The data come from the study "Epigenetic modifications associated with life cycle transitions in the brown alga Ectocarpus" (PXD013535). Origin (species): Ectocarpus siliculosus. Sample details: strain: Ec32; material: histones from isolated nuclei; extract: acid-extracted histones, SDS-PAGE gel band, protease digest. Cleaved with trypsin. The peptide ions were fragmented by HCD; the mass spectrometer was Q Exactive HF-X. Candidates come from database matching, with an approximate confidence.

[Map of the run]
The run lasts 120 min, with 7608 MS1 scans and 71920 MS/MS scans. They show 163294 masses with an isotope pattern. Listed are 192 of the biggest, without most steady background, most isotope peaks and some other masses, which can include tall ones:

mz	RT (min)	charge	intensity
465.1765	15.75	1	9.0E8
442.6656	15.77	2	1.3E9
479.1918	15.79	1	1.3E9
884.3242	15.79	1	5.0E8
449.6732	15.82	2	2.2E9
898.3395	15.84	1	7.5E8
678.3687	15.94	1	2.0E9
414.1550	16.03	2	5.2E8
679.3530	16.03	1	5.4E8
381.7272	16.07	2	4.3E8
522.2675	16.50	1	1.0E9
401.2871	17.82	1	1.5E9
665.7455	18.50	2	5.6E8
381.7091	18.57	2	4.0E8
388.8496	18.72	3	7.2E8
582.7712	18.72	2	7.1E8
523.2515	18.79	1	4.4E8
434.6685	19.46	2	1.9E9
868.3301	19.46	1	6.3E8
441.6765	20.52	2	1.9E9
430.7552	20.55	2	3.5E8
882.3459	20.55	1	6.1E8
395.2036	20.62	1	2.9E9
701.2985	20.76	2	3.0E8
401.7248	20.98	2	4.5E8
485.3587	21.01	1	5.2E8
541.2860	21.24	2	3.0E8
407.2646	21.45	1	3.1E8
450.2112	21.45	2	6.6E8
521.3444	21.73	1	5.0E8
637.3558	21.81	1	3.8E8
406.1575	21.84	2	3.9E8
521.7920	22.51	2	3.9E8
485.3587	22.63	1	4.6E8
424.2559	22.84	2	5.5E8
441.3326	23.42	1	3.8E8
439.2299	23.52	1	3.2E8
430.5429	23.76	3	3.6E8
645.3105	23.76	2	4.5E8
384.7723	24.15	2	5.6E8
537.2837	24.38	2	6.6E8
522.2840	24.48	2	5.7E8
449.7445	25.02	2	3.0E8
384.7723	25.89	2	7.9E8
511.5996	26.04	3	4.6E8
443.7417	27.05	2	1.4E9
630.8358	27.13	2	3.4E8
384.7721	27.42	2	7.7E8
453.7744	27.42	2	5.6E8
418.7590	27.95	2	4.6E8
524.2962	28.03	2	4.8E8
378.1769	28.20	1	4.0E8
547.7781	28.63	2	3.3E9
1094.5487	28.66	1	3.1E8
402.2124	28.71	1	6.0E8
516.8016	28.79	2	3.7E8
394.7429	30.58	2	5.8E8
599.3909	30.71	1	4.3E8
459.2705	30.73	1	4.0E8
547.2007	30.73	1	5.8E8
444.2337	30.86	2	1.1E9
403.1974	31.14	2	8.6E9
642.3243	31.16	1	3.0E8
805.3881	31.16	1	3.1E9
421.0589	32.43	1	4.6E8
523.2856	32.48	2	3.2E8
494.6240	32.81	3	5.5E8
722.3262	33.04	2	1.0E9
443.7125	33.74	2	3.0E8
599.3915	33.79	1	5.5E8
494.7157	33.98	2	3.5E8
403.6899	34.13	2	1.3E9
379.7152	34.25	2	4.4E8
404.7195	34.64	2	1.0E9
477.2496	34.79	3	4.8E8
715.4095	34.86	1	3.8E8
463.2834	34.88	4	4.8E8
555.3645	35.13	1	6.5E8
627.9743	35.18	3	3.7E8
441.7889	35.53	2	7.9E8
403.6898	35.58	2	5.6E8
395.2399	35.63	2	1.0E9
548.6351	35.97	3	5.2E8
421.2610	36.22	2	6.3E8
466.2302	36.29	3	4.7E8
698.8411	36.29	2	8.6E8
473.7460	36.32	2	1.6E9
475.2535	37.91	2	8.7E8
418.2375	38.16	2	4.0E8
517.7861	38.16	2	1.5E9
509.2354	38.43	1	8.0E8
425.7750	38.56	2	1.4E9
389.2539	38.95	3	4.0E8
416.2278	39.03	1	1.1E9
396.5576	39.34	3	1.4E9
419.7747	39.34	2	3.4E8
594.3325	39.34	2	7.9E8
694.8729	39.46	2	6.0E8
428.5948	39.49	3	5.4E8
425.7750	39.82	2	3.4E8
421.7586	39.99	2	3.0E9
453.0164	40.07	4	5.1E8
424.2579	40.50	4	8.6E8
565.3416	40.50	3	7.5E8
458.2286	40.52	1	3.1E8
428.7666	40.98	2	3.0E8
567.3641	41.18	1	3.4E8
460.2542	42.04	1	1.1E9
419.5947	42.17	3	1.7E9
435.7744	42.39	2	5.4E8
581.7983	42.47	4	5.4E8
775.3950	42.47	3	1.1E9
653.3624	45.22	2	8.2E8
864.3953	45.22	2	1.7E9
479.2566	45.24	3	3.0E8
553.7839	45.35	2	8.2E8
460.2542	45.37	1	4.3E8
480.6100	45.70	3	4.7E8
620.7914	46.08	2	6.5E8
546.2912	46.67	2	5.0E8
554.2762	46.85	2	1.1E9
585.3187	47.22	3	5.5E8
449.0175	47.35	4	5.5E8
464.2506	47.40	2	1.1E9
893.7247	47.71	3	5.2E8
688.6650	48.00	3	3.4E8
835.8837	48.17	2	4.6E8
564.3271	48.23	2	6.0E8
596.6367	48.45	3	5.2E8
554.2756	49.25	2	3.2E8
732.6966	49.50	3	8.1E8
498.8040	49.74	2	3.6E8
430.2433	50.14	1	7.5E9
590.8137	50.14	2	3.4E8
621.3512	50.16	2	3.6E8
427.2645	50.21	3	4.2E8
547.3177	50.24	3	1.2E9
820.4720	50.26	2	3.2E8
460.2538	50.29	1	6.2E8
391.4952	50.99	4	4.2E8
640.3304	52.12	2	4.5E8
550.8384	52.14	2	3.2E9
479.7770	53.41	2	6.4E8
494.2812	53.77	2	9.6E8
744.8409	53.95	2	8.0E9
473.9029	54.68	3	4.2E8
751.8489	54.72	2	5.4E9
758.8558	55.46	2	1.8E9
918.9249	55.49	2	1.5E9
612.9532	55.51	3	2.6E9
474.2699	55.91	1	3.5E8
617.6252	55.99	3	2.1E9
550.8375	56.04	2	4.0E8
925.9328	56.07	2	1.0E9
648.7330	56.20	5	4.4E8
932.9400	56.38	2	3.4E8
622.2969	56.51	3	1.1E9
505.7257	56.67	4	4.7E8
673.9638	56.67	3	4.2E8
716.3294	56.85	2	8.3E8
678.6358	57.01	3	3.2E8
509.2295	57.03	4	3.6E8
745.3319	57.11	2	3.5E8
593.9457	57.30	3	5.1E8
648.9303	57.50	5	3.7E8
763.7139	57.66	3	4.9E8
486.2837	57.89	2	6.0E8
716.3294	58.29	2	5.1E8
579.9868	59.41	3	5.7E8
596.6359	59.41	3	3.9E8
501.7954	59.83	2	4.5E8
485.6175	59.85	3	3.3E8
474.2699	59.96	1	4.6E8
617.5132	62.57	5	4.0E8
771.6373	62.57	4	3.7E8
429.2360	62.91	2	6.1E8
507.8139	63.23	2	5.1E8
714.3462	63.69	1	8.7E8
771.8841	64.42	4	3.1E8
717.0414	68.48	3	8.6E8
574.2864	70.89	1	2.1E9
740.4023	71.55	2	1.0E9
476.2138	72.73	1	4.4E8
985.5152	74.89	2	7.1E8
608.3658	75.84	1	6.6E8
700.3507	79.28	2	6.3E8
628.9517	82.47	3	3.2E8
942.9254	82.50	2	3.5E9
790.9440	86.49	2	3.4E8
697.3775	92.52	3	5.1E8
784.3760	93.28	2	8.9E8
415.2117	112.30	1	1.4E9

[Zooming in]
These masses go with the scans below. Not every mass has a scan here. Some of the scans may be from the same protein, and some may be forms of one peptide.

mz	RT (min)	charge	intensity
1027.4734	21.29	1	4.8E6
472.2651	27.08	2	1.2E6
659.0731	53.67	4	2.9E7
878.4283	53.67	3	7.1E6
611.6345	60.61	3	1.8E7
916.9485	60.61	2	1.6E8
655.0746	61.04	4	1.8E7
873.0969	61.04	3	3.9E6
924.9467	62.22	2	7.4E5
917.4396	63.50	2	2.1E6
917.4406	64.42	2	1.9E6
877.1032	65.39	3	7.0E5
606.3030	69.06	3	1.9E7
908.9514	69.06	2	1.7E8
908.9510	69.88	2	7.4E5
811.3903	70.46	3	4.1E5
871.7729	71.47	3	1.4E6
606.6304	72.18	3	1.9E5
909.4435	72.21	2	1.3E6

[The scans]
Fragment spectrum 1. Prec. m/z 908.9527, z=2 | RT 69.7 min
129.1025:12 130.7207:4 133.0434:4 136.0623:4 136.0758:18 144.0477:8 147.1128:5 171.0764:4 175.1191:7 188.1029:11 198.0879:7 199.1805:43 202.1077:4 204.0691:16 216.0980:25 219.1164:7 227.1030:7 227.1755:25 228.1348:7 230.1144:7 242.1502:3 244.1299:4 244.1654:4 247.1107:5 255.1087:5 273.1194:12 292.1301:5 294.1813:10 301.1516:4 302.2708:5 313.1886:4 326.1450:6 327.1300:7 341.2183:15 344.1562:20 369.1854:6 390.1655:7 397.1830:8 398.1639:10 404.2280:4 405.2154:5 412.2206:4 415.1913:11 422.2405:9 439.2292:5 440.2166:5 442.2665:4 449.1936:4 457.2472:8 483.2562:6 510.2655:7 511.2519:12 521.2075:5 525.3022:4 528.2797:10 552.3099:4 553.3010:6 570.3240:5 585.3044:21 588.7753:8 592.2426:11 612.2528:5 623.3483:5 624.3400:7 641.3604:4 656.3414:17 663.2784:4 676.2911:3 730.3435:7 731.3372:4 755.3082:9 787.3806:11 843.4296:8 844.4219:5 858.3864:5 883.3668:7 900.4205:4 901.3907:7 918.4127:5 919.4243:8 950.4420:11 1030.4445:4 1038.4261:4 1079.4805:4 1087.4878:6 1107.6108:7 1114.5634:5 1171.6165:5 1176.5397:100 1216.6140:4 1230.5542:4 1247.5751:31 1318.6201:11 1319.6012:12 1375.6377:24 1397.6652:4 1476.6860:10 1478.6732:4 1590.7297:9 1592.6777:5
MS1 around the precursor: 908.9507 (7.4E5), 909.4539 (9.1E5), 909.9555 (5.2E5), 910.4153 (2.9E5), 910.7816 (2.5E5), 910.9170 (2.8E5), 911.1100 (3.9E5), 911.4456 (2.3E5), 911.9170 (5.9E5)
First choice: LINTGAAPEYMAYQFK
Estimated confidence: 99%
Other possibilities: none
Source protein: Glyceraldehyde-3-phosphate dehydrogenase (GAP, D7FSU9)
Labelled peaks: y1 147.1128; y2 294.1813; y3 422.2405; y4 585.3044; y5 656.3414; y6 787.3806; y7 950.4420; y8 1079.4805; y9 1176.5397; y9++ 588.7753; y10 1247.5751; y11 1318.6201; y12 1375.6377; y13 1476.6860; y14 1590.7297; b2 227.1755; b3 341.2183; b4 442.2665; b6 570.3240; b7 641.3604; y1-H2O 129.1025; y3-H2O 404.2280; y3-NH3 405.2154; y10-NH3 1230.5542; b6-H2O 552.3099; b6-NH3 553.3010; b7-H2O 623.3483; b7-NH3 624.3400; a2 199.1805; int NT-CO 188.1029; int NT-H2O 198.0879; int NT 216.0980; int PE 227.1030; int IN 228.1348; int TGA 230.1144; int NTG-H2O 255.1087; int NTG 273.1194; int YQ 292.1301; int TGAA 301.1516; int NTGA 344.1562; int PEY 390.1655; int PEYM 521.2075; int PEYMA 592.2426; int PEYMAY 755.3082; imm Y 136.0758

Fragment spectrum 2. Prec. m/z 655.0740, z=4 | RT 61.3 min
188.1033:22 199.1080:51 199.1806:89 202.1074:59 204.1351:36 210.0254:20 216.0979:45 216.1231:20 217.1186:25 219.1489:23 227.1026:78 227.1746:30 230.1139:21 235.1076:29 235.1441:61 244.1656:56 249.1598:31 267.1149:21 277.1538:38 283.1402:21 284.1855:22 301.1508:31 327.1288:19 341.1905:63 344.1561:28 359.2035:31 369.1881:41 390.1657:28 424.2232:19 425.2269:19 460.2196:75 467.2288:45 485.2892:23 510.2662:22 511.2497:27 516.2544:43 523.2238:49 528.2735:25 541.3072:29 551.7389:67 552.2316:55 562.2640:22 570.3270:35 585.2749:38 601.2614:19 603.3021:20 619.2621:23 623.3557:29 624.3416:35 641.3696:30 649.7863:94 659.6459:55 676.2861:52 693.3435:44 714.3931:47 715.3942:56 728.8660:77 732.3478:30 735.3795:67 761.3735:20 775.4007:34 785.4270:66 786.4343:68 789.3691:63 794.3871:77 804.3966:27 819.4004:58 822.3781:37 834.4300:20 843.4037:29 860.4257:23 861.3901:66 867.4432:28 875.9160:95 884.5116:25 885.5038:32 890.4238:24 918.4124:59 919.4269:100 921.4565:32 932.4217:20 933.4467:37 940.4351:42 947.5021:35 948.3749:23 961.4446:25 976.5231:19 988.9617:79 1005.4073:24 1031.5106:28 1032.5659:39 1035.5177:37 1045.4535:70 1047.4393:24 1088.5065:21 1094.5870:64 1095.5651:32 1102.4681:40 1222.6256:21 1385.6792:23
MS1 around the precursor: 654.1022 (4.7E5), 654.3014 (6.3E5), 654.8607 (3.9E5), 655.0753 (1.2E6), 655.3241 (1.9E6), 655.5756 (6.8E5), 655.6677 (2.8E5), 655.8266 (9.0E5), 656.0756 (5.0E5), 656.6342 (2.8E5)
Compared with scan 1, this peptide measures about 800.38 Da heavier. Shared peaks include that scan's b2, b6 and b7. Moved by the same mass, divided by the ion's charge: scan 1's y1 to 947.5021 (y8 here), y3 to 1222.6256 (y10 here), y4 to 1385.6792 (y11 here), y9++ to 988.9617 (y16++ here).
First choice: LINTGAAPEYMAYQFKYDTVHGK
Estimated confidence: 99%
Other possibilities: none
Source protein: Glyceraldehyde-3-phosphate dehydrogenase (GAP, D7FSU9)
Labelled peaks: y2 204.1351; y3 341.1905; y5 541.3072; y7 819.4004; y8 947.5021; y10 1222.6256; y11 1385.6792; y11++ 693.3435; y12++ 728.8660; y13++ 794.3871; y14++ 875.9160; y15++ 940.4351; y16++ 988.9617; y16+++ 659.6459; y19++ 1088.5065; b2 227.1746; b6 570.3270; b7 641.3696; b9 867.4432; y10-NH3++ 603.3021; b7-H2O 623.3557; b7-NH3 624.3416; a2 199.1806; int TGA 230.1139; int TGAA 301.1508; int NTGA 344.1561; int PEY 390.1657

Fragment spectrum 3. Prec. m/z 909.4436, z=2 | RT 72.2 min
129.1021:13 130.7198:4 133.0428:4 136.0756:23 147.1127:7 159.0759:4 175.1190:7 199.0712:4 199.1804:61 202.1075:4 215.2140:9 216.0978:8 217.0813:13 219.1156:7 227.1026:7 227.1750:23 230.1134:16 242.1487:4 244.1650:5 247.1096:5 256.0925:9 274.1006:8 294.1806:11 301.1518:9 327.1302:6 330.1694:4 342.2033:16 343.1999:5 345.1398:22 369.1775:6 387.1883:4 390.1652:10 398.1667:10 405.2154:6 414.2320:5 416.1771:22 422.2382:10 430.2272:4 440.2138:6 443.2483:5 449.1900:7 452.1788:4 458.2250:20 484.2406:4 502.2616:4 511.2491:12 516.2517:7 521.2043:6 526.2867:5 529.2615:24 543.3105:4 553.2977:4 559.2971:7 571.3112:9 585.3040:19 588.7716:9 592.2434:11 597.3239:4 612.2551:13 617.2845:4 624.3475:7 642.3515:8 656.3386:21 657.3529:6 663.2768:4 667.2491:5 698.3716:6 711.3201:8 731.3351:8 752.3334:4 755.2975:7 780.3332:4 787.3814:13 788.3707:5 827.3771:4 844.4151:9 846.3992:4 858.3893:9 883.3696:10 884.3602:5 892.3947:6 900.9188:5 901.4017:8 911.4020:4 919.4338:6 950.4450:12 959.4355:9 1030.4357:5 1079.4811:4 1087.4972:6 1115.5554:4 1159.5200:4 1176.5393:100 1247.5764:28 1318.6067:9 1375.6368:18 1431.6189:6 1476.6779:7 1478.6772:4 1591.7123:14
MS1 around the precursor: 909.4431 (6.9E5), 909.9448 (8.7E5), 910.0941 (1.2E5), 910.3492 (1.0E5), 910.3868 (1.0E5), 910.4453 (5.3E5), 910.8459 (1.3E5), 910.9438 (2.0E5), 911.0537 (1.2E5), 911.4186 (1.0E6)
Relative to scan 1, the neutral mass is about 0.98 Da heavier. Shared peaks include scan 1's y7, y8, y9, y9++, y10, y11, y12 and y13. Moved by the same mass: that scan's b3 to 342.2033, b4 to 443.2483, b6 to 571.3112, b7 to 642.3515, y14 to 1591.7123.
First choice: LIN[+0.9840]TGAAPEYMAYQFK
Estimated confidence: 99%
Other possibilities: none
Source protein: Glyceraldehyde-3-phosphate dehydrogenase (GAP, D7FSU9)
Labelled peaks: y1 147.1127; y2 294.1806; y3 422.2382; y4 585.3040; y5 656.3386; y6 787.3814; y7 950.4450; y8 1079.4811; y9 1176.5393; y9++ 588.7716; y10 1247.5764; y11 1318.6067; y12 1375.6368; y13 1476.6779; y14 1591.7123; b2 227.1750; b3 342.2033; b4 443.2483; b6 571.3112; b7 642.3515; y1-H2O 129.1021; y3-NH3 405.2154; y9-NH3 1159.5200; b6-H2O 553.2977; a2 199.1804; a6 543.3105; precursor-NH3++ 900.9188; int TG 159.0759; int N[+0.9840]T-H2O 199.0712; int N[+0.9840]T 217.0813; int PE 227.1026; int TGA 230.1134; int TGAA 301.1518; int N[+0.9840]TGA 345.1398; int AAPE 369.1775; int IN[+0.9840]TG 387.1883; int PEY 390.1652; int PEYM 521.2043; int PEYMA 592.2434; imm Y 136.0756

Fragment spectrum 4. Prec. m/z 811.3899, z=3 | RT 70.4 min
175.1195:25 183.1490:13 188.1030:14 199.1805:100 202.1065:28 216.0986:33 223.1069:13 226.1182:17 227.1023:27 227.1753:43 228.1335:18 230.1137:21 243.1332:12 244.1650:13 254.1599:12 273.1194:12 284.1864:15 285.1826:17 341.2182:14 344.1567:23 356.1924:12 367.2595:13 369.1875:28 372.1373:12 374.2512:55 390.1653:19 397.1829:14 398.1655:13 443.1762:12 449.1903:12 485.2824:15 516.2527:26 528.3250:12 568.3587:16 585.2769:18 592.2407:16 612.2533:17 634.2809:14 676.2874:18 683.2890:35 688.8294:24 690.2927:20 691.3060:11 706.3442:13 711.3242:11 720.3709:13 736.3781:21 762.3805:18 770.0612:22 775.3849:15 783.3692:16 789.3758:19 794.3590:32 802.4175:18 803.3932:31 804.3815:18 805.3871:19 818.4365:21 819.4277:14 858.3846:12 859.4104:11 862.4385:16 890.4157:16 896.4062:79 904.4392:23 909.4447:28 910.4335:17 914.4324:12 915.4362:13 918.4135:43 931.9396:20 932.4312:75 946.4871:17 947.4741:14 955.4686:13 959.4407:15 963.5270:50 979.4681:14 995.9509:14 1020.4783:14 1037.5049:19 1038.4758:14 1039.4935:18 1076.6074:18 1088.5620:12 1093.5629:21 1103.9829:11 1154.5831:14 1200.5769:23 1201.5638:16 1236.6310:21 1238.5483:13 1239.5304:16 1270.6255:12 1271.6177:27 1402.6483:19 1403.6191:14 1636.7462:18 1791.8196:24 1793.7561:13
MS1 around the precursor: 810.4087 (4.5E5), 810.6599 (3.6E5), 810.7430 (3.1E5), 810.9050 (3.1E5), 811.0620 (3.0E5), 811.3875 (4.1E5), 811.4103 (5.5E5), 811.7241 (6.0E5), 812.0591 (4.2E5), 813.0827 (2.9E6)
Relative to scan 2, this peptide measures about 185.12 Da lighter. Shared peaks include that scan's b2. Shifted by that mass: that scan's y5 to 356.1924 (y3 here), y7 to 634.2809 (y5 here), y8 to 762.3805 (y6 here), y10 to 1037.5049 (y8 here), y11 to 1200.5769 (y9 here).
First choice: LINTGAAPEYMAYQFKYDTVH
Estimated confidence: 99%
Other possibilities: none
Source protein: Glyceraldehyde-3-phosphate dehydrogenase (GAP, D7FSU9)
Labelled peaks: y3 356.1924; y5 634.2809; y6 762.3805; y7 909.4447; y8 1037.5049; y9 1200.5769; y10 1271.6177; y11 1402.6483; y12++ 783.3692; y14 1791.8196; y14++ 896.4062; y15++ 931.9396; y17++ 995.9509; b2 227.1753; b3 341.2182; y8-NH3 1020.4783; a2 199.1805; precursor-H2O+++ 805.3871; int TGA 230.1137; int NTG 273.1194; int NTGA 344.1567; int PEY 390.1653; int PEYMA 592.2407

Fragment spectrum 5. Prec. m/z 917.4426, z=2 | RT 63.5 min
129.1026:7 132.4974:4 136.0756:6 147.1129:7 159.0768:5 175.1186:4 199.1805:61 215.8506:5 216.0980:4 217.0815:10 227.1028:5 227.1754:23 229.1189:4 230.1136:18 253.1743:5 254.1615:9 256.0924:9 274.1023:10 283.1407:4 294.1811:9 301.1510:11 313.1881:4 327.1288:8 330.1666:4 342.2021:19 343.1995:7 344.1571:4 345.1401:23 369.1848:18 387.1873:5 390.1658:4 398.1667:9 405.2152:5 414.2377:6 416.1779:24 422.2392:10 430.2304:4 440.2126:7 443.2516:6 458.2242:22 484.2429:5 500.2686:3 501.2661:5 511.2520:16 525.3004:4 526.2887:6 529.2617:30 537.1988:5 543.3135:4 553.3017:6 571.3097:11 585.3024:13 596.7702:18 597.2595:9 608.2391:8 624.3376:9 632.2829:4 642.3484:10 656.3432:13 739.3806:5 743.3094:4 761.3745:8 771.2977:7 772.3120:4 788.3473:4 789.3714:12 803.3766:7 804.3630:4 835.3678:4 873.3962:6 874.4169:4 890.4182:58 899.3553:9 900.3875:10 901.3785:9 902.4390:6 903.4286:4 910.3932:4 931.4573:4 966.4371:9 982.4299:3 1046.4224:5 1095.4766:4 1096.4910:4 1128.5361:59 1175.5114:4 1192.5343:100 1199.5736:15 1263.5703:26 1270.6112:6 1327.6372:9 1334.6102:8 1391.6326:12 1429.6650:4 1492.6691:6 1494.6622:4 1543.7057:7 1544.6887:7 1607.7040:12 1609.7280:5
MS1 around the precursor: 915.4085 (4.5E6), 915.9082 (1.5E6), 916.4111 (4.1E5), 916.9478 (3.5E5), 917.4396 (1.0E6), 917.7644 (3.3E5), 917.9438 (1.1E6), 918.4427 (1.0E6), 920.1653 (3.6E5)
Relative to scan 3, the neutral mass is about 16.00 Da heavier. Shared peaks include that scan's b4, b6, b7, y1, y2, y3, y4 and y5. Moved by the same mass, divided by the ion's charge: that scan's y6 to 803.3766, y7 to 966.4371, y8 to 1095.4766, y9 to 1192.5343, y9++ to 596.7702.
First choice: LIN[+0.9840]TGAAPEYM[+15.9949]AYQFK
Estimated confidence: 99%
Other possibilities: none
Source protein: Glyceraldehyde-3-phosphate dehydrogenase (GAP, D7FSU9)
Labelled peaks: y1 147.1129; y2 294.1811; y3 422.2392; y4 585.3024; y5 656.3432; y6 803.3766; y7 966.4371; y8 1095.4766; y9 1192.5343; y9++ 596.7702; y10 1263.5703; y10++ 632.2829; y11 1334.6102; y12 1391.6326; y13 1492.6691; y14 1607.7040; y14++ 804.3630; b2 227.1754; b3 342.2021; b4 443.2516; b5 500.2686; b6 571.3097; b7 642.3484; y1-H2O 129.1026; y3-NH3 405.2152; y6-CH4SO 739.3806; y7-CH4SO 902.4390; y9-CH4SO 1128.5361; y9-NH3 1175.5114; y10-CH4SO 1199.5736; y11-CH4SO 1270.6112; y12-CH4SO 1327.6372; y14-CH4SO 1543.7057; b6-H2O 553.3017; b7-H2O 624.3376; a2 199.1805; a6 543.3135; int TGA 230.1136; int N[+0.9840]TG-H2O 256.0924; int N[+0.9840]TG 274.1023; int TGAA 301.1510; int IN[+0.9840]T 330.1666; int N[+0.9840]TGA 345.1401; int IN[+0.9840]TG 387.1873; int PEY 390.1658; int PEYM[+15.9949] 537.1988; int PEYM[+15.9949]A 608.2391; int PEYM[+15.9949]AY 771.2977; imm Y 136.0756

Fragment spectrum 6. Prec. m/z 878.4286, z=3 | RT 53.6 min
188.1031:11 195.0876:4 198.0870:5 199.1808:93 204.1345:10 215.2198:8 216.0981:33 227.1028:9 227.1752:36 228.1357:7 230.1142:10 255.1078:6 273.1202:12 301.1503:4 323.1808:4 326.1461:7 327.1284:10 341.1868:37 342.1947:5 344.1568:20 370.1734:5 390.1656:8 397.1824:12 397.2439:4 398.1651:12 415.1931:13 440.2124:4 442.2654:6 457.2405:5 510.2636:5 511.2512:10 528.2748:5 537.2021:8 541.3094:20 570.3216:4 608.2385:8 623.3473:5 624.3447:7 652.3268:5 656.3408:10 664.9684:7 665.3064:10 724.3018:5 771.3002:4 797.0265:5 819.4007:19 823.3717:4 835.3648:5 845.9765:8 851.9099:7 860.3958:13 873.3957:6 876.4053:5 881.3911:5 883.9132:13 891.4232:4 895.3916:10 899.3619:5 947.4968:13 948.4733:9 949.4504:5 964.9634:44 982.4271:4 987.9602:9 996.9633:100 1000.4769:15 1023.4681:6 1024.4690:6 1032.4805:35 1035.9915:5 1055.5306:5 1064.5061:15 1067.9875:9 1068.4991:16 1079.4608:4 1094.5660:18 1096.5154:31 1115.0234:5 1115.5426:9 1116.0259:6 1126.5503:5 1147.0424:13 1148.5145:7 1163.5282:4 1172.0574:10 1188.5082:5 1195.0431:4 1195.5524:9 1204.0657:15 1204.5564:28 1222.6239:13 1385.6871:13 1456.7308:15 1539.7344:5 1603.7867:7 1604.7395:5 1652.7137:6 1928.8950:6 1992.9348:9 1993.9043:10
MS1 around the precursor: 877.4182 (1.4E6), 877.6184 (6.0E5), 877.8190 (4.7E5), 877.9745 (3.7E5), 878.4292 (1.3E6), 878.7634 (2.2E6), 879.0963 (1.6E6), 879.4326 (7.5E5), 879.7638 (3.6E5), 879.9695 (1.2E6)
Compared with scan 2, this peptide measures about 16.00 Da heavier. Recurring here: scan 2's b6, y2, y3, y5, y7, y8, y10 and y11. Shifted by that mass, divided by the ion's charge: that scan's y14++ to 883.9132, y16++ to 996.9633, y19++ to 1096.5154.
First choice: LINTGAAPEYM[+15.9949]AYQFKYDTVHGK
Estimated confidence: 99%
Other possibilities: none
Source protein: Glyceraldehyde-3-phosphate dehydrogenase (GAP, D7FSU9)
Labelled peaks: y2 204.1345; y3 341.1868; y5 541.3094; y6 656.3408; y7 819.4007; y8 947.4968; y9 1094.5660; y10 1222.6239; y11 1385.6871; y12 1456.7308; y13 1603.7867; y14++ 883.9132; y16 1992.9348; y16++ 996.9633; y17++ 1032.4805; y18++ 1067.9875; y19++ 1096.5154; y21++ 1204.0657; b2 227.1752; b4 442.2654; b6 570.3216; b14 1539.7344; b20++ 1147.0424; y3-H2O 323.1808; y16-CH4SO++ 964.9634; y16-H2O++ 987.9602; y17-CH4SO++ 1000.4769; y17-H2O++ 1023.4681; y19-CH4SO++ 1064.5061; y21-CH4SO++ 1172.0574; y21-H2O++ 1195.0431; y21-NH3++ 1195.5524; b7-H2O 623.3473; b7-NH3 624.3447; a2 199.1808; int NT-CO 188.1031; int HG 195.0876; int NT-H2O 198.0870; int NT 216.0981; int PE 227.1028; int IN 228.1357; int TGA 230.1142; int NTG-H2O 255.1078; int NTG 273.1202; int TGAA 301.1503; int NTGA 344.1568; int PEY 390.1656; int PEYM[+15.9949] 537.2021; int PEYM[+15.9949]A 608.2385; int PEYM[+15.9949]AY 771.3002

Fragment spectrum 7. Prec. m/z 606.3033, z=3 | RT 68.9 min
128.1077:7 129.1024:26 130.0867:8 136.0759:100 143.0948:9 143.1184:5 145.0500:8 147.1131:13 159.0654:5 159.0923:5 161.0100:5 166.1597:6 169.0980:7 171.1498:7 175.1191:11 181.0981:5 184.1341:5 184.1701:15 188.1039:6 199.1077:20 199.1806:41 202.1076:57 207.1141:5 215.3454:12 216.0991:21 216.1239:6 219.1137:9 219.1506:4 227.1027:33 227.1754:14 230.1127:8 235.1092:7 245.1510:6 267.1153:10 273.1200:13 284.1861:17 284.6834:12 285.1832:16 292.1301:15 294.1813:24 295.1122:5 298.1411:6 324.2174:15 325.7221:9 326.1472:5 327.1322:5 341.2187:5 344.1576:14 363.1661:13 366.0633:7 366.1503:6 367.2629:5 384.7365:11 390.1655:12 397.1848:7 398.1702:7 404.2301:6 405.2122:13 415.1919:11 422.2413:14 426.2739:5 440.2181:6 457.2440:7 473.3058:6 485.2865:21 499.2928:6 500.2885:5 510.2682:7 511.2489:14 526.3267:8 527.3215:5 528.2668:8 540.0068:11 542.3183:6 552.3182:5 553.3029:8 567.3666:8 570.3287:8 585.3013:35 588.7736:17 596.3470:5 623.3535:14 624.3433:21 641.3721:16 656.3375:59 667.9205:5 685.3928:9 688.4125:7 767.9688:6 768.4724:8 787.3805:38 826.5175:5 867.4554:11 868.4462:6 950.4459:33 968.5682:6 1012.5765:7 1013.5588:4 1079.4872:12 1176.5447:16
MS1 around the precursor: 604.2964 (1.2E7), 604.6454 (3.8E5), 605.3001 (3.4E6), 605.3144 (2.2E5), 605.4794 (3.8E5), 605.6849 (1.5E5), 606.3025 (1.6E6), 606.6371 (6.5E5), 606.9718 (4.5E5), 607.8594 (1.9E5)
The same neutral mass as scan 1, at another charge. The peaks in common include scan 1's y3, y4, y5, y6, y7, y8, y9 and y9++.
First choice: LINTGAAPEYMAYQFK
Estimated confidence: 99%
Other possibilities: none
Source protein: Glyceraldehyde-3-phosphate dehydrogenase (GAP, D7FSU9)
Labelled peaks: y1 147.1131; y2 294.1813; y3 422.2413; y4 585.3013; y5 656.3375; y6 787.3805; y7 950.4459; y8 1079.4872; y9 1176.5447; y9++ 588.7736; b2 227.1754; b3 341.2187; b5 499.2928; b6 570.3287; b9 867.4554; y1-H2O 129.1024; y1-NH3 130.0867; y3-H2O 404.2301; y3-NH3 405.2122; b6-H2O 552.3182; b6-NH3 553.3029; b7-H2O 623.3535; b7-NH3 624.3433; a2 199.1806; int AP 169.0980; int NT-CO 188.1039; int PE-CO 199.1077; int AY-CO 207.1141; int NT 216.0991; int PE 227.1027; int TGA 230.1127; int AY 235.1092; int YM-CO 267.1153; int NTG 273.1200; int YQ 292.1301; int YM 295.1122; int APE 298.1411; int NTGA 344.1576; int AYQ 363.1661; int YMA 366.1503; int PEY 390.1655; imm Y 136.0759

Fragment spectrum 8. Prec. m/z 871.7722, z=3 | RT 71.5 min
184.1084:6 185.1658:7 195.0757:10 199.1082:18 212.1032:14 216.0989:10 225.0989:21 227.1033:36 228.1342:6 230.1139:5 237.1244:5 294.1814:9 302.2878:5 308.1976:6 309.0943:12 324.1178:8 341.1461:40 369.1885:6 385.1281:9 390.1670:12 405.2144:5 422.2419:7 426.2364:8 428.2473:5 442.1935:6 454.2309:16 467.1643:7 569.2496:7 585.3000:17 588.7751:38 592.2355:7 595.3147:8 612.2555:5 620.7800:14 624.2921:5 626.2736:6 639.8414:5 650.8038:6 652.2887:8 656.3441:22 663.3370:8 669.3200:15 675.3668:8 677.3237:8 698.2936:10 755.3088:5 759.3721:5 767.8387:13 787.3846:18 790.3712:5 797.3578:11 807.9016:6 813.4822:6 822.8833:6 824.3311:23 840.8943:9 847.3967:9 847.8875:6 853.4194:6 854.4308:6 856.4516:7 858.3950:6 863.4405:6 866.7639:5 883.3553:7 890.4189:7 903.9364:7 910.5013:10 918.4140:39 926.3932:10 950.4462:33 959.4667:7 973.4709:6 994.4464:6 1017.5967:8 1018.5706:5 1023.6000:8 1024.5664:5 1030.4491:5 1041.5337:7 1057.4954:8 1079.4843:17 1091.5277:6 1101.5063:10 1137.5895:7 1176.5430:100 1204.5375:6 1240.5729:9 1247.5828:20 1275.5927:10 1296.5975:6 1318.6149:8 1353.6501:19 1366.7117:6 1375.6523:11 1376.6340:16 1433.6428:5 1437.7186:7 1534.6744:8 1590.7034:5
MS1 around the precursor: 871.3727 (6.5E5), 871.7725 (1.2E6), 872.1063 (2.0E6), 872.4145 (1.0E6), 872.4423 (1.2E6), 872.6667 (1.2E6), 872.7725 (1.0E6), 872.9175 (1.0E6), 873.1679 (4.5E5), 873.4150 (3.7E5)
Relative to scan 1, this peptide measures about 796.40 Da heavier. The peaks in common include scan 1's y6, y7, y8, y9, y9++, y10, y11 and y12.
First choice: NPETNLKLINTGAAPEYMAYQFK
Estimated confidence: 99%
Other possibilities: none
Source protein: Glyceraldehyde-3-phosphate dehydrogenase (GAP, D7FSU9)
Labelled peaks: y2 294.1814; y3 422.2419; y4 585.3000; y5 656.3441; y6 787.3846; y7 950.4462; y8 1079.4843; y9 1176.5430; y9++ 588.7751; y10 1247.5828; y10++ 624.2921; y11 1318.6149; y12 1375.6523; b2 212.1032; b3 341.1461; b4 442.1935; b6 669.3200; b8 910.5013; y3-NH3 405.2144; y11-H2O++ 650.8038; b2-NH3 195.0757; b3-NH3 324.1178; b6-NH3 652.2887; b12-NH3++ 639.8414; b13-NH3++ 675.3668; a2 184.1084; int PE-CO 199.1082; int TN 216.0989; int PE 227.1033; int NL 228.1342; int TGA 230.1139; int PEY 390.1670; int PEYMAY 755.3088

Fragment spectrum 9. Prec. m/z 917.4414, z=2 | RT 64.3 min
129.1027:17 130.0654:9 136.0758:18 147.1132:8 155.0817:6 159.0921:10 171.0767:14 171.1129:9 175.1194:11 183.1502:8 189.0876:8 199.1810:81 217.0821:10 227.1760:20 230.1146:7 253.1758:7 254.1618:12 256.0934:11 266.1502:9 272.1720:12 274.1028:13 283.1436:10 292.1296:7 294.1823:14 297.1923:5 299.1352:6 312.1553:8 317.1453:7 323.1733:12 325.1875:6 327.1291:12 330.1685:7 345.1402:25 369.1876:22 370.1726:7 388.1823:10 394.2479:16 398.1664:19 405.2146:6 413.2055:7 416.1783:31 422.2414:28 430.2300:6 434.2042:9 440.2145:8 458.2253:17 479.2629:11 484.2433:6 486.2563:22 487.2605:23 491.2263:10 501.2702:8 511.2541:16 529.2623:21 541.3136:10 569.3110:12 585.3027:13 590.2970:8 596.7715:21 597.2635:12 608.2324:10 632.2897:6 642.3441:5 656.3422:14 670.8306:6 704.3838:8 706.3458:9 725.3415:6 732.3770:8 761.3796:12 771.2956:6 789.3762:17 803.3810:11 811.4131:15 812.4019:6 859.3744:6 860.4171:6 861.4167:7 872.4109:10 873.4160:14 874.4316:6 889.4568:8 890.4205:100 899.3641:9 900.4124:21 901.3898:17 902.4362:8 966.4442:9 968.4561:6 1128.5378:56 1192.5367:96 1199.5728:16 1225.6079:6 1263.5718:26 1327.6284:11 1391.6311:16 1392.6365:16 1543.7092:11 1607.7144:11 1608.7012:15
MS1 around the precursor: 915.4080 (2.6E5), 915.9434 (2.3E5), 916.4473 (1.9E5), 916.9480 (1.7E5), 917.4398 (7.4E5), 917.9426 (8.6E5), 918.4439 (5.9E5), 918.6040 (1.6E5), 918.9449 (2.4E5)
The same precursor as scan 5. Recurring here: that scan's y6, y7, y9, y9++, y10, y10++, y12 and y14.
First choice: LIN[+0.9840]TGAAPEYM[+15.9949]AYQFK
Estimated confidence: 98%
Other possibilities: none
Source protein: Glyceraldehyde-3-phosphate dehydrogenase (GAP, D7FSU9)
Labelled peaks: y1 147.1132; y2 294.1823; y3 422.2414; y4 585.3027; y5 656.3422; y6 803.3810; y7 966.4442; y9 1192.5367; y9++ 596.7715; y10 1263.5718; y10++ 632.2897; y12 1391.6311; y14 1607.7144; b2 227.1760; b7 642.3441; y1-H2O 129.1027; y3-NH3 405.2146; y9-CH4SO 1128.5378; y10-CH4SO 1199.5728; y12-CH4SO 1327.6284; y14-CH4SO 1543.7092; a2 199.1810; int TGA 230.1146; int N[+0.9840]TG-H2O 256.0934; int N[+0.9840]TG 274.1028; int IN[+0.9840]T-H2O 312.1553; int IN[+0.9840]T 330.1685; int N[+0.9840]TGA 345.1402; imm Y 136.0758; y12 iso1 1392.6365

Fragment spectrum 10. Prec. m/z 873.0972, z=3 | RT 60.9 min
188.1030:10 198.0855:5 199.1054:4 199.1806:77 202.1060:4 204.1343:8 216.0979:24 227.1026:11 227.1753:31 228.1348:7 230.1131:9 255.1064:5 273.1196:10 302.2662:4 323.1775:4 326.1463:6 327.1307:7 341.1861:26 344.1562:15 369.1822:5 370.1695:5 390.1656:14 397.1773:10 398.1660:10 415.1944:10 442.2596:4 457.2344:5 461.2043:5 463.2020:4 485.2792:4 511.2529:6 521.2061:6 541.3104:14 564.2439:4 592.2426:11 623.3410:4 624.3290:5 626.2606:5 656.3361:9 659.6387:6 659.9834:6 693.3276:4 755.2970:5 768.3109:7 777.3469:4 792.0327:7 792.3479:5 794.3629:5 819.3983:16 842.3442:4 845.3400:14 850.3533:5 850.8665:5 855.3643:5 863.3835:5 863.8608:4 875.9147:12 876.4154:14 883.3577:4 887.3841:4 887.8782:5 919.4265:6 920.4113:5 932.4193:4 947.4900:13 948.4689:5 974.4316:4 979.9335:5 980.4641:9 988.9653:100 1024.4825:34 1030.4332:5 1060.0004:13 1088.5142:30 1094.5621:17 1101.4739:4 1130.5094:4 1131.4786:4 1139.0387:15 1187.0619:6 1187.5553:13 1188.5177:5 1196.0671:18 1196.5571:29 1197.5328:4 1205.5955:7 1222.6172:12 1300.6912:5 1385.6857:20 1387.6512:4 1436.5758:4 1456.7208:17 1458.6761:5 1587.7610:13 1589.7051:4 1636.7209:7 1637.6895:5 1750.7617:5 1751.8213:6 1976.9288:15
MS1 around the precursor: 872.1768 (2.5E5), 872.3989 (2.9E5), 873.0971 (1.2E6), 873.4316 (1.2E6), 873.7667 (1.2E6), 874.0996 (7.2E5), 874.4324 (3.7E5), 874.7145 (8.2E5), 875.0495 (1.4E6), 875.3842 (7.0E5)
Same neutral mass as scan 2, at another charge and at about the same time. Recurring here: scan 2's y5, y7, y8, y10, y11, y14++, y16++ and y19++.
First choice: LINTGAAPEYMAYQFKYDTVHGK
Estimated confidence: 99%
Other possibilities: none
Source protein: Glyceraldehyde-3-phosphate dehydrogenase (GAP, D7FSU9)
Labelled peaks: y2 204.1343; y5 541.3104; y6 656.3361; y7 819.3983; y8 947.4900; y9 1094.5621; y10 1222.6172; y11 1385.6857; y12 1456.7208; y13 1587.7610; y14++ 875.9147; y16 1976.9288; y16++ 988.9653; y17++ 1024.4825; y18++ 1060.0004; y19++ 1088.5142; y21++ 1196.0671; b2 227.1753; b20++ 1139.0387; y10-NH3 1205.5955; y21-H2O++ 1187.0619; b7-NH3 624.3290; a2 199.1806; int NT-CO 188.1030; int NT-H2O 198.0855; int PE-CO 199.1054; int NT 216.0979; int PE 227.1026; int IN 228.1348; int TGA 230.1131; int NTG-H2O 255.1064; int NTG 273.1196; int NTGA 344.1562; int PEY 390.1656; int APEY 461.2043; int PEYM 521.2061; int PEYMA 592.2426; y14++ iso1 876.4154; y21-H2O++ iso1 1187.5553

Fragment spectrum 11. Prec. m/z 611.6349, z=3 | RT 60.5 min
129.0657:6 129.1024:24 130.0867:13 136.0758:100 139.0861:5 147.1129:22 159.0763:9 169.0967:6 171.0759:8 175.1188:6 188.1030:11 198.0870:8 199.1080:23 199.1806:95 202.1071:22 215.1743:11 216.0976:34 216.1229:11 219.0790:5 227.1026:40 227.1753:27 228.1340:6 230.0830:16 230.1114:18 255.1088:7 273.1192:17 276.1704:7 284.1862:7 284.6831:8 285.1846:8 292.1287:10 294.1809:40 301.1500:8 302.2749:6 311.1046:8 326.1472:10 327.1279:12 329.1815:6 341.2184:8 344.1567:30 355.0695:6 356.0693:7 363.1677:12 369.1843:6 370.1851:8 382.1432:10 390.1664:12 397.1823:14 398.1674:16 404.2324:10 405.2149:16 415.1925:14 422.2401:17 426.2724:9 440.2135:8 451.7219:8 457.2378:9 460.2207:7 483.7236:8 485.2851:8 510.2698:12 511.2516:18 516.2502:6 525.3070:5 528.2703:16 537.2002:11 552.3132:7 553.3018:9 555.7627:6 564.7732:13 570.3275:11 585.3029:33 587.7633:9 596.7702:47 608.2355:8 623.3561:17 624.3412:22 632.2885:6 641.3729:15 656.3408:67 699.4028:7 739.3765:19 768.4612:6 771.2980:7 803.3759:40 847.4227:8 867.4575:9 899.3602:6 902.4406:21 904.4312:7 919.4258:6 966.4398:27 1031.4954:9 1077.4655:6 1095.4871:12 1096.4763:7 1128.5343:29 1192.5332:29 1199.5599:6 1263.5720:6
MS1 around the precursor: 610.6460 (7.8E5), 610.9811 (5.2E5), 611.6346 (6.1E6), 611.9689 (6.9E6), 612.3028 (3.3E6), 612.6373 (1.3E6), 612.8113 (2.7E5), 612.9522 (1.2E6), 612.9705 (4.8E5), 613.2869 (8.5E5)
Compared with scan 9, the neutral mass is about 0.99 Da lighter. The peaks in common include scan 9's y4, y5, y6, y7, y9, y9++, y10 and y10++.
First choice: LINTGAAPEYM[+15.9949]AYQFK
Estimated confidence: 99%
Other possibilities: none
Source protein: Glyceraldehyde-3-phosphate dehydrogenase (GAP, D7FSU9)
Labelled peaks: y1 147.1129; y2 294.1809; y3 422.2401; y4 585.3029; y5 656.3408; y6 803.3759; y7 966.4398; y7++ 483.7236; y8 1095.4871; y9 1192.5332; y9++ 596.7702; y10 1263.5720; y10++ 632.2885; b2 227.1753; b3 341.2184; b6 570.3275; b9 867.4575; y1-H2O 129.1024; y1-NH3 130.0867; y2-H2O 276.1704; y3-H2O 404.2324; y3-NH3 405.2149; y6-CH4SO 739.3765; y7-CH4SO 902.4406; y7-CH4SO++ 451.7219; y8-H2O 1077.4655; y9-CH4SO 1128.5343; y9-CH4SO++ 564.7732; y9-H2O++ 587.7633; b6-H2O 552.3132; b6-NH3 553.3018; b7-H2O 623.3561; b7-NH3 624.3412; a2 199.1806; int GA 129.0657; int TG 159.0763; int AP 169.0967; int NT-CO 188.1030; int NT-H2O 198.0870; int PE-CO 199.1080; int NT 216.0976; int M[+15.9949]A 219.0790; int PE 227.1026; int IN 228.1340; int TGA 230.1114; int NTG-H2O 255.1088; int NTG 273.1192; int YQ 292.1287; int TGAA 301.1500; int YM[+15.9949] 311.1046; int INT 329.1815; int NTGA 344.1567; int AYQ 363.1677; int YM[+15.9949]A 382.1432; int PEY 390.1664; int PEYM[+15.9949] 537.2002; int PEYM[+15.9949]A 608.2355; int PEYM[+15.9949]AY 771.2980; imm Y 136.0758

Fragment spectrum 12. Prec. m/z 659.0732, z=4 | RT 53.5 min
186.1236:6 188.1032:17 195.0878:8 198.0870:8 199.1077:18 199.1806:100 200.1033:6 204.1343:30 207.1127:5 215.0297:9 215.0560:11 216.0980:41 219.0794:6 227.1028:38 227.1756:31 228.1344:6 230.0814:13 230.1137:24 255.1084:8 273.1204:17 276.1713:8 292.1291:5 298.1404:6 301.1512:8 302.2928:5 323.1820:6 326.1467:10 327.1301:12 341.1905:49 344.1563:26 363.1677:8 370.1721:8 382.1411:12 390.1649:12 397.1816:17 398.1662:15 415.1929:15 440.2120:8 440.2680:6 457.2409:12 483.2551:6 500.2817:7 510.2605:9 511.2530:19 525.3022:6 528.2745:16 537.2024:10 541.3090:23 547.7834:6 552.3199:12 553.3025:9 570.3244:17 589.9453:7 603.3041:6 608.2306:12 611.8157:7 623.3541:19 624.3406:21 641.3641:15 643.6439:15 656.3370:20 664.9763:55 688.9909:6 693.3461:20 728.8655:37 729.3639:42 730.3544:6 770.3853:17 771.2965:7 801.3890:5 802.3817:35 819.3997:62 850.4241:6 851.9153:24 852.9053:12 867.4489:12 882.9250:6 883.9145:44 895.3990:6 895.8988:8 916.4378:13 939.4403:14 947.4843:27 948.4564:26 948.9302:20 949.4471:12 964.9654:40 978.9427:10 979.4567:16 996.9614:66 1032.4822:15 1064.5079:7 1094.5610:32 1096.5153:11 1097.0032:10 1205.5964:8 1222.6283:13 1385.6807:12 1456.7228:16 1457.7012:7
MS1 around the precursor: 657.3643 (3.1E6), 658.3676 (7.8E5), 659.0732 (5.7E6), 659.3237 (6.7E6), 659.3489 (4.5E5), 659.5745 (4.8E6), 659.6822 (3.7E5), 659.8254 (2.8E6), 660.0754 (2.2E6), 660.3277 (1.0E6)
The same neutral mass as scan 6, at another charge and at about the same time. The peaks in common include scan 6's y9, y10, y11, y12, y14++, y16++, y17++ and y19++.
First choice: LINTGAAPEYM[+15.9949]AYQFKYDTVHGK
Estimated confidence: 99%
Other possibilities: none
Source protein: Glyceraldehyde-3-phosphate dehydrogenase (GAP, D7FSU9)
Labelled peaks: y2 204.1343; y3 341.1905; y5 541.3090; y6 656.3370; y7 819.3997; y9 1094.5610; y9++ 547.7834; y10 1222.6283; y10++ 611.8157; y11 1385.6807; y11++ 693.3461; y12 1456.7228; y12++ 728.8655; y13++ 802.3817; y14++ 883.9145; y16++ 996.9614; y16+++ 664.9763; y17++ 1032.4822; y19++ 1096.5153; b2 227.1756; b6 570.3244; b7 641.3641; b9 867.4489; y2-H2O 186.1236; y3-H2O 323.1820; y7-H2O 801.3890; y10-NH3 1205.5964; y10-NH3++ 603.3041; y13-CH4SO++ 770.3853; y14-CH4SO++ 851.9153; y16-CH4SO++ 964.9654; y19-CH4SO++ 1064.5079; b6-H2O 552.3199; b6-NH3 553.3025; b7-H2O 623.3541; b7-NH3 624.3406; b9-NH3 850.4241; a2 199.1806; int NT-CO 188.1032; int HG 195.0878; int NT-H2O 198.0870; int PE-CO 199.1077; int GAA 200.1033; int NT 216.0980; int M[+15.9949]A 219.0794; int PE 227.1028; int IN 228.1344; int TGA 230.1137; int NTG-H2O 255.1084; int NTG 273.1204; int FK 276.1713; int YQ 292.1291; int APE 298.1404; int TGAA 301.1512; int NTGA 344.1563; int AYQ 363.1677; int YM[+15.9949]A 382.1411; int PEY 390.1649; int PEYM[+15.9949] 537.2024; int PEYM[+15.9949]AY 771.2965; y12++ iso1 729.3639

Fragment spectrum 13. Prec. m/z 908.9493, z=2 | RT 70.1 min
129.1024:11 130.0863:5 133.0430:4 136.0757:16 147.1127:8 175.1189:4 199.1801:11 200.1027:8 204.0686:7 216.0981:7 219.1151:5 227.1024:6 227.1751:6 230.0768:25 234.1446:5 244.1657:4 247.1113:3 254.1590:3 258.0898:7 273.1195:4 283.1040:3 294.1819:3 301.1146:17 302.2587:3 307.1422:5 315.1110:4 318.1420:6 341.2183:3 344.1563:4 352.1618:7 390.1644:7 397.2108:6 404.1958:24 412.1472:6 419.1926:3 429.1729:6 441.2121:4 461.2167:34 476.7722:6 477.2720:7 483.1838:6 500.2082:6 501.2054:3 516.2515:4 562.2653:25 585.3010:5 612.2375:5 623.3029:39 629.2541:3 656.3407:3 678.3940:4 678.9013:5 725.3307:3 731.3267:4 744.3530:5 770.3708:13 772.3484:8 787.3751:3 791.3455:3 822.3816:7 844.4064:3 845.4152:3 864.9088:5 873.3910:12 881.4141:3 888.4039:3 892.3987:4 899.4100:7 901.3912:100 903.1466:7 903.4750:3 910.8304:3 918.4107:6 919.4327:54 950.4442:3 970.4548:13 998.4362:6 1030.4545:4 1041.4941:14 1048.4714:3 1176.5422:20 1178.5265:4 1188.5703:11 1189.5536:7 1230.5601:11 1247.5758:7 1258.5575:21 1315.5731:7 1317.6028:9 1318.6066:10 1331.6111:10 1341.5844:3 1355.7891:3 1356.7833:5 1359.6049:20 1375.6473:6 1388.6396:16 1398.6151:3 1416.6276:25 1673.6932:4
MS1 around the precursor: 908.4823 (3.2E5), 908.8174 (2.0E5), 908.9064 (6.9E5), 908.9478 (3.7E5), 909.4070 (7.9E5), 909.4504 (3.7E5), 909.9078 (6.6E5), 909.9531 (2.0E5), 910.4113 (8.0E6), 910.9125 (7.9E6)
Same neutral mass as scan 7, at another charge. The peaks in common include that scan's b3, y1, y2, y4, y5, y6, y7 and y9.
First choice: LINTGAAPEYMAYQFK
Estimated confidence: 90%
Other possibilities: none
Source protein: Glyceraldehyde-3-phosphate dehydrogenase (GAP, D7FSU9)
Labelled peaks: y1 147.1127; y2 294.1819; y4 585.3010; y5 656.3407; y6 787.3751; y7 950.4442; y9 1176.5422; y10 1247.5758; y11 1318.6066; y12 1375.6473; b2 227.1751; b3 341.2183; y1-H2O 129.1024; y1-NH3 130.0863; y10-NH3 1230.5601; a2 199.1801; imm Y 136.0757

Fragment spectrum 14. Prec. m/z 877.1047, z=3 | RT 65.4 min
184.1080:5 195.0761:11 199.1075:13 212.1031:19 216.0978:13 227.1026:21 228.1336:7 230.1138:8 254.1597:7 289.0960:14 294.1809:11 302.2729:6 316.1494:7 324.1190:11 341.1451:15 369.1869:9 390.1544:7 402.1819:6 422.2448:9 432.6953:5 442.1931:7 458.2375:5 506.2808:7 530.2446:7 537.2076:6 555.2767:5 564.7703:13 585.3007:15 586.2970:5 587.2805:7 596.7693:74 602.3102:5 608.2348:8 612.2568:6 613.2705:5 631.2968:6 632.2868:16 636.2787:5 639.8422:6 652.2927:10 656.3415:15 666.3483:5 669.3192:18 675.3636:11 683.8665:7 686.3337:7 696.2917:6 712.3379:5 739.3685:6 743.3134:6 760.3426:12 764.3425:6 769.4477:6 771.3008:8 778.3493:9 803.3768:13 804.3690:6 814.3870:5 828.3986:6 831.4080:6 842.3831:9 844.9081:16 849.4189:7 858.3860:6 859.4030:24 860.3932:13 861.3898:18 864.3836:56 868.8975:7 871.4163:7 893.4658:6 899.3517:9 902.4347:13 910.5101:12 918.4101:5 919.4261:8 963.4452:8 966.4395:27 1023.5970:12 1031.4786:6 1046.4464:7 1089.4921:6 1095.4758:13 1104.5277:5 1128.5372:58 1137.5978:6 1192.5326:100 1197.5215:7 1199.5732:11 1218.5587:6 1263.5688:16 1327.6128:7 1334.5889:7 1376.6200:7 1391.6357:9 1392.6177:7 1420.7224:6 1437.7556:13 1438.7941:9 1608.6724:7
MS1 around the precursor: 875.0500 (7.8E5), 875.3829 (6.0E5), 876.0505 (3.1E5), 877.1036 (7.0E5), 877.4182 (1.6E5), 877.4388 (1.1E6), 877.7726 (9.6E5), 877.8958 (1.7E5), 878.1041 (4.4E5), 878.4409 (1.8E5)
Compared with scan 8, this peptide measures about 16.00 Da heavier. Shared peaks include scan 8's b3, b4, b6, b8, y2, y3, y4 and y5. Moved by the same mass, divided by the ion's charge: that scan's y6 to 803.3768, y7 to 966.4395, y8 to 1095.4758, y9 to 1192.5326, y9++ to 596.7693.
First choice: NPETNLKLINTGAAPEYM[+15.9949]AYQFK
Estimated confidence: 99%
Other possibilities: none
Source protein: Glyceraldehyde-3-phosphate dehydrogenase (GAP, D7FSU9)
Labelled peaks: y2 294.1809; y3 422.2448; y4 585.3007; y5 656.3415; y6 803.3768; y7 966.4395; y8 1095.4758; y9 1192.5326; y9++ 596.7693; y10 1263.5688; y10++ 632.2868; y11 1334.5889; y12 1391.6357; y15++ 860.3932; b2 212.1031; b3 341.1451; b4 442.1931; b6 669.3192; b8 910.5101; b9 1023.5970; b13++ 683.8665; b14 1437.7556; b20++ 1104.5277; y7-CH4SO 902.4347; y8-CH4SO 1031.4786; y9-CH4SO 1128.5372; y9-CH4SO++ 564.7703; y10-CH4SO 1199.5732; b2-NH3 195.0761; b3-NH3 324.1190; b6-NH3 652.2927; b8-NH3 893.4658; b12-NH3++ 639.8422; b13-NH3++ 675.3636; b14-NH3 1420.7224; a2 184.1080; precursor-NH3+++ 871.4163; int PE-CO 199.1075; int TN 216.0978; int PE 227.1026; int NL 228.1336; int TGA 230.1138; int PETNL 555.2767; int PEYM[+15.9949]A 608.2348; int PEYM[+15.9949]AY 771.3008

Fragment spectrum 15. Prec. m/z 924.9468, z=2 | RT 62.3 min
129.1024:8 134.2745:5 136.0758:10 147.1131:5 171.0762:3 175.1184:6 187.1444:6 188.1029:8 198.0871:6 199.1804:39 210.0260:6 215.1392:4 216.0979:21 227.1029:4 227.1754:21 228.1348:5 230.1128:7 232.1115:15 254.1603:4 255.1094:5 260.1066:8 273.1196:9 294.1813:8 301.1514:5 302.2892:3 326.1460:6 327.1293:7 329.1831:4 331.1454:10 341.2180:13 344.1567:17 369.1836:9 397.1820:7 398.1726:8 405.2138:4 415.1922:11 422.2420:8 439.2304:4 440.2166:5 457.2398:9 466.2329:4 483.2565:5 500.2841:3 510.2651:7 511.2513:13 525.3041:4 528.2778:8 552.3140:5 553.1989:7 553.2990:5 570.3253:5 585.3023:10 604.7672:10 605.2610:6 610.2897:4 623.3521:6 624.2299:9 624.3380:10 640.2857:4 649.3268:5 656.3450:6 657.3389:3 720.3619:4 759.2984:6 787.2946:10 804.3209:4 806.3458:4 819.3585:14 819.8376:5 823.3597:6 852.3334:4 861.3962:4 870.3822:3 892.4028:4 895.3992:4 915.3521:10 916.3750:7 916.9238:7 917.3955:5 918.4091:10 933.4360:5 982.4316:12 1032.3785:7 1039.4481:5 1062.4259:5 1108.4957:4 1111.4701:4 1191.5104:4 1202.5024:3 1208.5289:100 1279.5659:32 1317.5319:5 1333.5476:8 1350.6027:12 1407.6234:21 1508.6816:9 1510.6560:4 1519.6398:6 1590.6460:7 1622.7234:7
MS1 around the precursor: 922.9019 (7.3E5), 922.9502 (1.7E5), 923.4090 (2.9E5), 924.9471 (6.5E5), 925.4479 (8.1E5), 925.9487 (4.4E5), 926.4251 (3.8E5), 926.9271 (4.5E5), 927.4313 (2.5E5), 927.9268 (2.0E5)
Compared with scan 1, the neutral mass is about 31.99 Da heavier. Shared peaks include that scan's b2, b3, b6, y1, y2, y3, y4 and y5. Moved by the same mass, divided by the ion's charge: that scan's y7 to 982.4316, y8 to 1111.4701, y9 to 1208.5289, y9++ to 604.7672, y10 to 1279.5659.
First choice: LINTGAAPEYM[+31.9898]AYQFK
Estimated confidence: 90%
Other possibilities: none
Source protein: Glyceraldehyde-3-phosphate dehydrogenase (GAP, D7FSU9)
Labelled peaks: y1 147.1131; y2 294.1813; y3 422.2420; y4 585.3023; y5 656.3450; y7 982.4316; y8 1111.4701; y9 1208.5289; y9++ 604.7672; y10 1279.5659; y10++ 640.2857; y11 1350.6027; y12 1407.6234; y13 1508.6816; y14 1622.7234; b2 227.1754; b3 341.2180; b6 570.3253; y1-H2O 129.1024; y3-NH3 405.2138; y9-NH3 1191.5104; b6-H2O 552.3140; b6-NH3 553.2990; b7-H2O 623.3521; b7-NH3 624.3380; a2 199.1804; int NT-CO 188.1029; int NT-H2O 198.0871; int NT 216.0979; int PE 227.1029; int IN 228.1348; int TGA 230.1128; int NTG-H2O 255.1094; int NTG 273.1196; int TGAA 301.1514; int INT 329.1831; int NTGA 344.1567; int PEYM[+31.9898] 553.1989; int PEYM[+31.9898]A 624.2299; int PEYM[+31.9898]AY 787.2946; imm Y 136.0758

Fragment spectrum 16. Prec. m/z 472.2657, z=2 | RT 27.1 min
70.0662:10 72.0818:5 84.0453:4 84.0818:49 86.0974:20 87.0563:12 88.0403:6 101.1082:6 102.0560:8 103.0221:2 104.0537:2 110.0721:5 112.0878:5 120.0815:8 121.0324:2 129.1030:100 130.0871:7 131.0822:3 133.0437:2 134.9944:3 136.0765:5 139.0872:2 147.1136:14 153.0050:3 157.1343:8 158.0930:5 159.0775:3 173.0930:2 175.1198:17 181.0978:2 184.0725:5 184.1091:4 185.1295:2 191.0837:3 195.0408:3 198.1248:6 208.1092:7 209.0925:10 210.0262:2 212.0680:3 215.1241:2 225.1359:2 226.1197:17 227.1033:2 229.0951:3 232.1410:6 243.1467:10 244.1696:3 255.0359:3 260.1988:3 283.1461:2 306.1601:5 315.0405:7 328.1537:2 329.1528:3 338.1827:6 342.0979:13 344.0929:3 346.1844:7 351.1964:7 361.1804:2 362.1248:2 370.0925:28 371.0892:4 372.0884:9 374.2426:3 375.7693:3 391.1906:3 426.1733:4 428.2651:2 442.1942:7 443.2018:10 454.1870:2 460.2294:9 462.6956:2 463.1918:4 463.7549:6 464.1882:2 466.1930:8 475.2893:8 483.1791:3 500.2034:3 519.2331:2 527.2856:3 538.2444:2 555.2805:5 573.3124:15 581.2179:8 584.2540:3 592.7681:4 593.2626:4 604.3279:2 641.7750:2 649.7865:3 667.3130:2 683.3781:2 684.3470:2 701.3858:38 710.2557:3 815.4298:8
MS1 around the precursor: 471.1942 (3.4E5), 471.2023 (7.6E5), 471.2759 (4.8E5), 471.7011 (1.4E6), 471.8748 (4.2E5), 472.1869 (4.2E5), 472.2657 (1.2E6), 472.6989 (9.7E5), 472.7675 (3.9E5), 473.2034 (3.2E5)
First choice: KNPETNLK
Estimated confidence: 99%
Other possibilities: none
Source protein: Glyceraldehyde-3-phosphate dehydrogenase (GAP, D7FSU9)
Labelled peaks: y1 147.1136; y2 260.1988; y3 374.2426; y4 475.2893; y5 604.3279; y6 701.3858; y6++ 351.1964; y7 815.4298; b2 243.1467; y1-H2O 129.1030; y1-NH3 130.0871; y6-H2O 683.3781; b2-H2O 225.1359; b2-NH3 226.1197; b6-NH3 667.3130; a1 101.1082; precursor-NH3++ 463.7549; int PET 328.1537; int NPET 442.1942; int PETNL 555.2805; imm P 70.0662; imm E-H2O 84.0453; imm K-NH3 84.0818; imm L/I 86.0974; imm N 87.0563; imm E 102.0560

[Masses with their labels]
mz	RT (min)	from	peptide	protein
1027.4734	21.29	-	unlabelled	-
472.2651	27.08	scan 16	KNPETNLK	GAP
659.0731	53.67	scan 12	LINTGAAPEYM[+15.9949]AYQFKYDTVHGK	GAP
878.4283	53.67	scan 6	LINTGAAPEYM[+15.9949]AYQFKYDTVHGK	GAP
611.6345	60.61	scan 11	LINTGAAPEYM[+15.9949]AYQFK	GAP
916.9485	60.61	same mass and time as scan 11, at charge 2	LINTGAAPEYM[+15.9949]AYQFK	GAP
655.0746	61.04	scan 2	LINTGAAPEYMAYQFKYDTVHGK	GAP
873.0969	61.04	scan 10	LINTGAAPEYMAYQFKYDTVHGK	GAP
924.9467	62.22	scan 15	LINTGAAPEYM[+31.9898]AYQFK	GAP
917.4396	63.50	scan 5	LIN[+0.9840]TGAAPEYM[+15.9949]AYQFK	GAP
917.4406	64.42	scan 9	LIN[+0.9840]TGAAPEYM[+15.9949]AYQFK	GAP
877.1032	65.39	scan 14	NPETNLKLINTGAAPEYM[+15.9949]AYQFK	GAP
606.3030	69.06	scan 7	LINTGAAPEYMAYQFK	GAP
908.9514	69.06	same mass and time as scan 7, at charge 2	LINTGAAPEYMAYQFK	GAP
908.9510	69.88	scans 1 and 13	LINTGAAPEYMAYQFK	GAP
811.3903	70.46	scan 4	LINTGAAPEYMAYQFKYDTVH	GAP
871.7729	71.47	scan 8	NPETNLKLINTGAAPEYMAYQFK	GAP
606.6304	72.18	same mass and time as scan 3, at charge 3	LIN[+0.9840]TGAAPEYMAYQFK	GAP
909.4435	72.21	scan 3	LIN[+0.9840]TGAAPEYMAYQFK	GAP

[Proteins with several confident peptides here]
- Scans 1, 2, 3, 4, 5, 6, 7, 8, 9, 10, 11, 12, 13, 14, 15 and 16: 5 peptides of Glyceraldehyde-3-phosphate dehydrogenase (GAP, D7FSU9). These scans cover residues 66-96 of its 385 residues.